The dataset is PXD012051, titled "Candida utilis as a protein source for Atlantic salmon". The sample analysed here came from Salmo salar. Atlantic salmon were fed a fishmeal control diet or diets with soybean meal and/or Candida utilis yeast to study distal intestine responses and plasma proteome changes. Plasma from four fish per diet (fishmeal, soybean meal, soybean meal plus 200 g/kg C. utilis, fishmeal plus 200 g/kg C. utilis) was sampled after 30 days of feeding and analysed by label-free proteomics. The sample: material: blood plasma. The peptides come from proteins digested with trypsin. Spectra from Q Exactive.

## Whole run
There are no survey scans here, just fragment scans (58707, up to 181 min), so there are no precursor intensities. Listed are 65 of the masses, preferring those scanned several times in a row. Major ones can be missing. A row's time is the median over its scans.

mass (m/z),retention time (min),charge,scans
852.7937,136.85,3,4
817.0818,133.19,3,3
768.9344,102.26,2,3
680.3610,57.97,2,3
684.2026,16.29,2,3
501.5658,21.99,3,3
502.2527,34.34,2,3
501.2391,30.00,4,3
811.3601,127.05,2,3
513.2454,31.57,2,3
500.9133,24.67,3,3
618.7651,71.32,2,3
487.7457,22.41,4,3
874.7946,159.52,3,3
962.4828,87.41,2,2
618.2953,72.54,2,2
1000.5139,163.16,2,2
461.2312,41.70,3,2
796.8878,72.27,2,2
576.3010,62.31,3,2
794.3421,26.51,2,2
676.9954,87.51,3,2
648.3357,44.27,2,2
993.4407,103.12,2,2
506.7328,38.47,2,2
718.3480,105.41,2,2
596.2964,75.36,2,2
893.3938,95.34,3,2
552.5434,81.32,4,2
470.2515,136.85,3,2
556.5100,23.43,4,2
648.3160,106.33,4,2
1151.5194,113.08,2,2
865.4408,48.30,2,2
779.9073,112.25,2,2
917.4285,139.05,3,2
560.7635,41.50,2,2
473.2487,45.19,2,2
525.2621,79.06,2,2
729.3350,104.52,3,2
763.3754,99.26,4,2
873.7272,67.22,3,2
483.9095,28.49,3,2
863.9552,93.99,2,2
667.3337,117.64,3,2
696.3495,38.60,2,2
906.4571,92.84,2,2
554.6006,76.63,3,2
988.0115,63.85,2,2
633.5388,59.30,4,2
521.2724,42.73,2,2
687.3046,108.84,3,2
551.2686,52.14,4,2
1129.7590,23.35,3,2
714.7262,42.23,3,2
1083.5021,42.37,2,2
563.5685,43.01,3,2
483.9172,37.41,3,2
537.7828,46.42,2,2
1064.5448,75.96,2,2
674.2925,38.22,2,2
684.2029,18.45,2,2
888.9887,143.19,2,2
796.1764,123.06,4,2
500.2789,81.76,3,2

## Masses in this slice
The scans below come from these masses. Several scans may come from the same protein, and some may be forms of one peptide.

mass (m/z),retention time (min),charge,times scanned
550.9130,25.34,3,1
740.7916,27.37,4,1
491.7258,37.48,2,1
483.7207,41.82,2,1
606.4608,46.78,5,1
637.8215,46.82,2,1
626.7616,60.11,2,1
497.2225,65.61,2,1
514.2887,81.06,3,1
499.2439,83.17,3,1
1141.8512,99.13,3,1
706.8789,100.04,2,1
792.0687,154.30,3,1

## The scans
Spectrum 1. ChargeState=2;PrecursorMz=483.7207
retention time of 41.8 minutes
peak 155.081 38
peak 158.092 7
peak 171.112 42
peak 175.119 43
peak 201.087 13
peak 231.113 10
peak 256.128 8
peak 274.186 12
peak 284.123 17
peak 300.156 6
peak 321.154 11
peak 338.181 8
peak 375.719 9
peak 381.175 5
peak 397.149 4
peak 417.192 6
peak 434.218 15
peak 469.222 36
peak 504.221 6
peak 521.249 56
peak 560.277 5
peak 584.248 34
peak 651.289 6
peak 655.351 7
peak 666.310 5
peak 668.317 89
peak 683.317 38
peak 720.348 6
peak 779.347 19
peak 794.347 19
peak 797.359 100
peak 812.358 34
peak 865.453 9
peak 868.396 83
Identified fragments: {"175.12": "y1", "683.32": "y5", "155.08": "b2", "469.22": "y3", "812.36": "y6", "584.25": "y4", "794.35": "y6-H2O", "284.12": "b3", "321.15": "y2-NH3", "256.13": "a3", "338.18": "y2", "158.09": "y1-NH3"}
Assignment: GPEVDMYR
Reliability: 99%

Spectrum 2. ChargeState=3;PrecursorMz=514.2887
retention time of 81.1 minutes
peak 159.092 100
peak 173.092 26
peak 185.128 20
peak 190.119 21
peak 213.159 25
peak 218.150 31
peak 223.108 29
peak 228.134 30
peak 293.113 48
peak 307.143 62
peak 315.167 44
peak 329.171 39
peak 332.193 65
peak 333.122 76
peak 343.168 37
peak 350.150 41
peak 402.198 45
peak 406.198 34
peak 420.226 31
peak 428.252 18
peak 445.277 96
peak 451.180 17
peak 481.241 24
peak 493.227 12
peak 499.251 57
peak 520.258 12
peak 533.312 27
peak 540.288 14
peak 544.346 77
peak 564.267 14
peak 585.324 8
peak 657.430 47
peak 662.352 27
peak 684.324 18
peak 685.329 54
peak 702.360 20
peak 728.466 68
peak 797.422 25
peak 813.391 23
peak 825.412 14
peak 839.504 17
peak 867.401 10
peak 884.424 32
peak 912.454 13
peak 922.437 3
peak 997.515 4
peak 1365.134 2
Identified fragments: {"159.09": "imm W", "445.28": "y4", "544.35": "y5", "728.47": "y7", "332.19": "y3", "499.25": "b5", "685.33": "b6", "657.43": "y6", "402.20": "b4", "315.17": "b3", "343.17": "b6++", "884.42": "b8", "218.15": "y2", "228.13": "int. LN", "662.35": "b12++", "213.16": "int. LV", "481.24": "b5-H2O", "813.39": "b7", "185.13": "int. AL", "428.25": "y4-NH3", "839.50": "y8-NH3", "867.40": "b8-NH3", "997.52": "b9"}
Assignment: KGESPWQALVLNAK
Reliability: 99%

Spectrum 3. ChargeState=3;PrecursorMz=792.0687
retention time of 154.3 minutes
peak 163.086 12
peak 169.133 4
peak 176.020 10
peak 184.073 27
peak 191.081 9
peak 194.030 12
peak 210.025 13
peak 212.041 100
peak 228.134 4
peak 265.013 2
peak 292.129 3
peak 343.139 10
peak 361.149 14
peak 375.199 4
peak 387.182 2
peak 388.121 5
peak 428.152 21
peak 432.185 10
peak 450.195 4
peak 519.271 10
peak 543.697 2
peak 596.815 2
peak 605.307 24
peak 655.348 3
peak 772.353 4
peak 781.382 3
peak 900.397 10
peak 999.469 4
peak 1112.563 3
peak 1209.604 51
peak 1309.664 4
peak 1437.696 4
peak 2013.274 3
Identified fragments: {"1209.60": "y10", "605.31": "y10++", "361.15": "b3-H2O", "163.09": "a1", "519.27": "y4", "900.40": "y7", "432.19": "b4-H2O", "191.08": "b1", "450.20": "b4", "999.47": "y8", "228.13": "int. LN", "1112.56": "y9", "292.13": "b2"}
Assignment: (carb)-FTSALNFIEVPLVEHDLC(cam)AR
Reliability: 40%

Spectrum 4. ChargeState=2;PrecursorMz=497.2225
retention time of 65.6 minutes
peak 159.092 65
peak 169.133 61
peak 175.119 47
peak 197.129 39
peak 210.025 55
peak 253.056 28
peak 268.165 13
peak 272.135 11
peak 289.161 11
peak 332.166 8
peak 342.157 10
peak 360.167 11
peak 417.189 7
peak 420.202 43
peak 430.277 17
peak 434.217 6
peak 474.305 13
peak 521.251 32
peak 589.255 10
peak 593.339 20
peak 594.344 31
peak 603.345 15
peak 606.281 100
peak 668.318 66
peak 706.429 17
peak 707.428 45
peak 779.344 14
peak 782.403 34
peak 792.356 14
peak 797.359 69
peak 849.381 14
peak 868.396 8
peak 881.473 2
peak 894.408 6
Identified fragments: {"606.28": "y4", "159.09": "imm W", "175.12": "y1", "420.20": "y3", "849.38": "y6", "792.36": "y5", "272.14": "y2-NH3", "289.16": "y2", "589.26": "y4-NH3"}
Assignment: GSGWWMNR
Reliability: 99%

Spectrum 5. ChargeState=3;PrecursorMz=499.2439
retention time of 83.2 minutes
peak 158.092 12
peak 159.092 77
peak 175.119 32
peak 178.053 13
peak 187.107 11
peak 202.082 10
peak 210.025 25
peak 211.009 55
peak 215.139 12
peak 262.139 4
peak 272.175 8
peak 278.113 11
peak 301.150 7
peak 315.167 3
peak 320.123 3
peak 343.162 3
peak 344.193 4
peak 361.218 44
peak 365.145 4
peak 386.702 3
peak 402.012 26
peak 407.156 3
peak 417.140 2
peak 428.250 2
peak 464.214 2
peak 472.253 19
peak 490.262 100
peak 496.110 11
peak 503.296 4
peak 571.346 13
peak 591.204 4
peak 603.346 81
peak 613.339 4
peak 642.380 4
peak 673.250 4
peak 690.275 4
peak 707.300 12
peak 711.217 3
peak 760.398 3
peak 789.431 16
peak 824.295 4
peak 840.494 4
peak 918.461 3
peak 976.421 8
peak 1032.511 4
Identified fragments: {"490.26": "y4", "603.35": "y5", "159.09": "imm W", "361.22": "y3", "175.12": "y1", "472.25": "y4-H2O", "789.43": "y6", "707.30": "b6", "158.09": "y1-NH3", "187.11": "b2", "278.11": "int. NY", "202.08": "int. SN", "301.15": "b3", "690.28": "b6-NH3", "1032.51": "y8", "365.15": "int. SNY", "344.19": "y3-NH3", "407.16": "int. YNE", "386.70": "y6-NH3++", "918.46": "y7", "464.21": "b4"}
Assignment: VSNYNEWIESVR
Reliability: 99%
Probably mixed in: IGSGLVQEAAPLVDK/3 at m/z 499.62, with y2 262.14, b4 315.17, b5 428.25, y5 571.35, y6 642.38

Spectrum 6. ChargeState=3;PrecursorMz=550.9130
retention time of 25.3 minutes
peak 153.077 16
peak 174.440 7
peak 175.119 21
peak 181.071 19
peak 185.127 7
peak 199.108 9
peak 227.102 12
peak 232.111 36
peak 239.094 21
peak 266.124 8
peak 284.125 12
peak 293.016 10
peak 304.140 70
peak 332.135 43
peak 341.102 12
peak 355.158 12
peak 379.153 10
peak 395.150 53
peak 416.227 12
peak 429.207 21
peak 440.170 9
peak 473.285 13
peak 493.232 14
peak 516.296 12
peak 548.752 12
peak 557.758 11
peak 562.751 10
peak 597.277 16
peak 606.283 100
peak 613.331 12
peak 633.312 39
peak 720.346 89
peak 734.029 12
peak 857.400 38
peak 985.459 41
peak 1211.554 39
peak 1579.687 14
Identified fragments: {"606.28": "y11++", "720.35": "y6", "985.46": "y9", "633.31": "y5", "1211.55": "y11", "857.40": "y7", "175.12": "y1", "429.21": "y7++", "181.07": "b1", "153.08": "a1", "597.28": "y11-H2O++", "493.23": "y9++", "473.29": "y4", "355.16": "int. PEGA", "284.13": "int. PEG", "341.10": "b2", "548.75": "y10-H2O++", "227.10": "int. PE", "557.76": "y10++", "199.11": "int. PE-CO", "440.17": "b3", "266.12": "int. GAH"}
Assignment: (carb)-HC(cam)VPEGAHSC(cam)GQIR
Reliability: 90%

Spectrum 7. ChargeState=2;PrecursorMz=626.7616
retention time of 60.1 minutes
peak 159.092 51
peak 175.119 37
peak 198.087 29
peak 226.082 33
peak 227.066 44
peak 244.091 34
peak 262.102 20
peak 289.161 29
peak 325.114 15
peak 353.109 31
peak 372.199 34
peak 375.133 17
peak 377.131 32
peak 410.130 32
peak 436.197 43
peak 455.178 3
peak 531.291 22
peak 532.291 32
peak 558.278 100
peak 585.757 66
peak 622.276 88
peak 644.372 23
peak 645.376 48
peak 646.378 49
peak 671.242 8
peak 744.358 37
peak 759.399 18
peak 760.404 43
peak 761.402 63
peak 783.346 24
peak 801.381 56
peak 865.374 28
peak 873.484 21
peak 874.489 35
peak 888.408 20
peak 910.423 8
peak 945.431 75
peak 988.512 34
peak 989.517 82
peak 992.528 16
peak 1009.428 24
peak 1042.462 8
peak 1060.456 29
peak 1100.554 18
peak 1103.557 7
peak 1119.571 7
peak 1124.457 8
Compared with scan 4, this peptide measures about 259.08 Da heavier. The peaks in common include scan 4's y1 and y2. Shifted by that mass: scan 4's y4 to 865.37 (y6 here).
Identified fragments: {"558.28": "y4-CH4SO", "622.28": "y4", "945.43": "y8-CH4SO", "801.38": "y6-CH4SO", "159.09": "imm W", "227.07": "b2-NH3", "436.20": "y3", "744.36": "y5-CH4SO", "175.12": "y1", "244.09": "b2", "372.20": "y3-CH4SO", "226.08": "b2-H2O", "1060.46": "y9-CH4SO", "289.16": "y2", "865.37": "y6", "1009.43": "y8", "888.41": "y7-CH4SO", "1124.46": "y9"}
Assignment: QDGSGWWM(ox)NR
Reliability: 99%

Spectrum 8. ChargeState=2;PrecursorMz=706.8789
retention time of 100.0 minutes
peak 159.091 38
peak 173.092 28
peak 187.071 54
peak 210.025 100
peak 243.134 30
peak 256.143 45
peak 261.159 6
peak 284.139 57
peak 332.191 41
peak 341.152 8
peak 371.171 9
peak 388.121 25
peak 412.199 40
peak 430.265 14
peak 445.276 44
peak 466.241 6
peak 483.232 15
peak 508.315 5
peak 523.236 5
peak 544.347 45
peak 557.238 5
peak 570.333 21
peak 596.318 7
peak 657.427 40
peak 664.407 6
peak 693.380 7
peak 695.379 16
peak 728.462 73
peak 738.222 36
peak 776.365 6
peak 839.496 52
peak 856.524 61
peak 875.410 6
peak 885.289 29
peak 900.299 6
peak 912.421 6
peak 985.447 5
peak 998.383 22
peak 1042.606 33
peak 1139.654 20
Against scan 2, this peptide measures about 128.10 Da lighter. Shared peaks include that scan's y3, y4, y5, y6 and y7. Shifted by that mass: scan 2's b3 to 187.07 (b2 here), b6 to 557.24 (b5 here).
Identified fragments: {"728.46": "y7", "856.52": "y8", "284.14": "int. PW", "187.07": "b2", "839.50": "y8-NH3", "544.35": "y5", "256.14": "int. PW-CO", "445.28": "y4", "332.19": "y3", "412.20": "int. PWQ", "657.43": "y6", "159.09": "imm W", "1042.61": "y9", "570.33": "y10++", "1139.65": "y10", "483.23": "int. PWQA", "371.17": "int. SPW", "596.32": "int. PWQAL", "557.24": "b5"}
Assignment: GESPWQALVLNAK
Reliability: 99%

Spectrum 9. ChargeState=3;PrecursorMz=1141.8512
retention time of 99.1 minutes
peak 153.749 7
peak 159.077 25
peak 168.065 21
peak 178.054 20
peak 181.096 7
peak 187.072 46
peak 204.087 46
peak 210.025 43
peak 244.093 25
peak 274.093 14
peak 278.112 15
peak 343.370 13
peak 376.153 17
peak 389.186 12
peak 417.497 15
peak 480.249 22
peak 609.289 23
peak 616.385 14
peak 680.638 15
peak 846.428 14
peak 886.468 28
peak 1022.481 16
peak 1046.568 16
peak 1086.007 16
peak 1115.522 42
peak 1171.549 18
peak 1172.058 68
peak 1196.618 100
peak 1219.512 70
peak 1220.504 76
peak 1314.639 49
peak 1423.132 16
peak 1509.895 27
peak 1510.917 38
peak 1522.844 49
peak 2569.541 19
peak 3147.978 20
Identified fragments: {"187.07": "b2", "159.08": "a2", "244.09": "b3", "609.29": "y5", "480.25": "y4"}
Assignment: DAGESGYDN(deam)GIIWATWHSRWYSMKETTMK via the M+2 peak
Reliability: 40%
Next best: DAGESGYDNGIIWATWHSRWYSMKETTMK via the M+3 peak, 20%

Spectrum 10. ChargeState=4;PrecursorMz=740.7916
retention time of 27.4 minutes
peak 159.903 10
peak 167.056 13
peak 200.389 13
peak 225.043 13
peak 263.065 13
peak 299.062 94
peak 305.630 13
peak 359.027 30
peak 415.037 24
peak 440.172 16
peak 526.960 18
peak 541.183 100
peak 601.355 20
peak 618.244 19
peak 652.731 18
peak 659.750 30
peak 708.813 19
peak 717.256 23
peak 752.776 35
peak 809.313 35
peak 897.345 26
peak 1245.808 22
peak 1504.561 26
Identified fragments: {"541.18": "b4", "809.31": "y14++", "752.78": "y13++", "659.75": "y11++", "1504.56": "y13", "897.35": "b8", "717.26": "y12++", "440.17": "y11+++"}
Assignment: HC(cam)DQPSTATNC(cam)AIAN(deam)GGC(cam)DHEC(cam)QNNK
Reliability: 55%

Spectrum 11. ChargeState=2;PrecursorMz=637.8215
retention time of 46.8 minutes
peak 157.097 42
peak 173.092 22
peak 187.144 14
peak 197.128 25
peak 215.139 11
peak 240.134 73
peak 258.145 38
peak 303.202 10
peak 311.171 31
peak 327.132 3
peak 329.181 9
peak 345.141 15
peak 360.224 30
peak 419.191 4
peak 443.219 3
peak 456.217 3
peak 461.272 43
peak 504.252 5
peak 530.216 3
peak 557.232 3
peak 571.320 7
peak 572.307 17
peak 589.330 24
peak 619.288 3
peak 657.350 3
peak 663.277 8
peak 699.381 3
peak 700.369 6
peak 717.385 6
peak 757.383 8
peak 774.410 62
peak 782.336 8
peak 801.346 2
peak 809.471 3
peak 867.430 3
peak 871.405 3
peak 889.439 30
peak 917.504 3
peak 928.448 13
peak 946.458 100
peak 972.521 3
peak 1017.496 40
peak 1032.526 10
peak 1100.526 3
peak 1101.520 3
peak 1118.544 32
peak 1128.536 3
Identified fragments: {"946.46": "y10", "240.13": "b2-H2O", "774.41": "y8", "461.27": "y5", "157.10": "b1", "1017.50": "y11", "258.15": "b2", "1118.54": "y12", "311.17": "b3-H2O", "360.22": "y4", "889.44": "y9", "589.33": "y6", "173.09": "int. TA", "572.31": "y6-NH3", "345.14": "int. TAGD", "928.45": "y10-H2O", "303.20": "y3", "329.18": "b3", "757.38": "y8-NH3", "571.32": "y6-H2O", "717.39": "y7", "700.37": "y7-NH3", "1128.54": "b12", "1101.52": "y12-NH3", "1100.53": "y12-H2O", "699.38": "y7-H2O"}
Assignment: (carb)-ITAGDGQQTGGVK
Reliability: 85%

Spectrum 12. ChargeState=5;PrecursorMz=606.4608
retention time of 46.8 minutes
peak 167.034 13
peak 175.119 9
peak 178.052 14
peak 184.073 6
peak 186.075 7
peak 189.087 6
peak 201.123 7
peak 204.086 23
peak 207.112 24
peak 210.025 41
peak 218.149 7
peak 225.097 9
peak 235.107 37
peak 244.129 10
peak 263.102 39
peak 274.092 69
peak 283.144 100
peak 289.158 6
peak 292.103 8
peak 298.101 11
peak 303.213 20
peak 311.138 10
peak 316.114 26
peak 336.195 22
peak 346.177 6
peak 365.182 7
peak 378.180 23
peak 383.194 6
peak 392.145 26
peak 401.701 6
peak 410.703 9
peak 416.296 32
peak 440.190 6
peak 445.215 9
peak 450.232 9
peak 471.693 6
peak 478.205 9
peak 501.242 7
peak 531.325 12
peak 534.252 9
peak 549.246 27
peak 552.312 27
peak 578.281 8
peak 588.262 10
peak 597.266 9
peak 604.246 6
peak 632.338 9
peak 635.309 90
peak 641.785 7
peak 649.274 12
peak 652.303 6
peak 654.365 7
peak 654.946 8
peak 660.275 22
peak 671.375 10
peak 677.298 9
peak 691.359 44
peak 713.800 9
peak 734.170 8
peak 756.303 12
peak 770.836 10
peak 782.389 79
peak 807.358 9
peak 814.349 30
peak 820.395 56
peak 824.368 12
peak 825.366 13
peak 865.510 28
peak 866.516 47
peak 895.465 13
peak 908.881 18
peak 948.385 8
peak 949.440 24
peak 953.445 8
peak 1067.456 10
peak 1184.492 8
Identified fragments: {"283.14": "a2", "814.35": "y14++", "549.25": "y5", "378.18": "y3", "660.28": "y6-NH3", "824.37": "y7", "649.27": "y11++", "311.14": "b2", "770.84": "y13++", "534.25": "y9++", "677.30": "y6", "654.95": "y17+++", "218.15": "y2", "201.12": "y2-NH3", "440.19": "int. TSHN"}
Assignment: FYTSHNGMQFSTSDKDN(deam)DKFQGNC(cam)AK
Reliability: 80%

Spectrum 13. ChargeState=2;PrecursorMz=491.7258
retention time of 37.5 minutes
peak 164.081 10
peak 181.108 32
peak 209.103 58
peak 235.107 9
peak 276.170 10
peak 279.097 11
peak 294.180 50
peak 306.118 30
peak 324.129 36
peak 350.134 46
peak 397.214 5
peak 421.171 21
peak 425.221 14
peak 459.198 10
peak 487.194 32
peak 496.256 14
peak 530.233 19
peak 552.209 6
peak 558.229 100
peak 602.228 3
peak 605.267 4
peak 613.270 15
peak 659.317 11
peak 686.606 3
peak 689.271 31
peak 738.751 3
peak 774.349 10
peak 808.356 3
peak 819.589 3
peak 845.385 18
Identified fragments: {"558.23": "b5", "209.10": "b2", "294.18": "y2", "350.13": "int. ADY", "324.13": "b3", "487.19": "b4", "181.11": "a2", "689.27": "b6", "306.12": "b3-H2O", "421.17": "int. ADYA", "530.23": "a5", "845.39": "y7", "496.26": "y4", "425.22": "y3", "659.32": "y5", "279.10": "int. DY", "459.20": "a4", "276.17": "y2-H2O", "774.35": "y6", "235.11": "int. YA"}
Assignment: HADYAMFK
Reliability: 99%

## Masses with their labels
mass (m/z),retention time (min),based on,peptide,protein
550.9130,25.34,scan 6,(carb)-HC(cam)VPEGAHSC(cam)GQIR,proc
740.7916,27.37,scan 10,HC(cam)DQPSTATNC(cam)AIAN(deam)GGC(cam)DHEC(cam)QNNK (uncertain),"proc, if the peptide is right"
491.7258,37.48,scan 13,HADYAMFK,fgg
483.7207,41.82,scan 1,GPEVDMYR,fgg
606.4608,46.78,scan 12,FYTSHNGMQFSTSDKDN(deam)DKFQGNC(cam)AK (uncertain),"fgg, if the peptide is right"
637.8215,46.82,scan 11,(carb)-ITAGDGQQTGGVK,fgg
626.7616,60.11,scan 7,QDGSGWWM(ox)NR,fgg
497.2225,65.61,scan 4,GSGWWMNR,fgg
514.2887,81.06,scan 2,KGESPWQALVLNAK,proc
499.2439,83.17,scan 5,VSNYNEWIESVR,proc
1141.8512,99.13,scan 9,DAGESGYDN(deam)GIIWATWHSRWYSMKETTMK via the M+2 peak (only a guess),"fgg, if the peptide is right"
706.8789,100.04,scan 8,GESPWQALVLNAK,proc
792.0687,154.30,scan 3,(carb)-FTSALNFIEVPLVEHDLC(cam)AR (only a guess),"proc, if the peptide is right"

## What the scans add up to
- Scans 1, 4, 7, 11 and 13: 5 peptides of Fibrinogen gamma chain (fgg, A0A1S3RF10). These scans cover residues 278-285, 287-294, 348-357 and 412-424 of its 429 residues. Scans 9 and 12 may belong here too.
- Scans 2, 5, 6 and 8: 4 peptides of Vitamin K-dependent protein C (proc, A0A1S3LUK3). These scans cover residues 164-177, 202-215 and 416-427 of its 429 residues. Scans 3 and 10 may belong here too.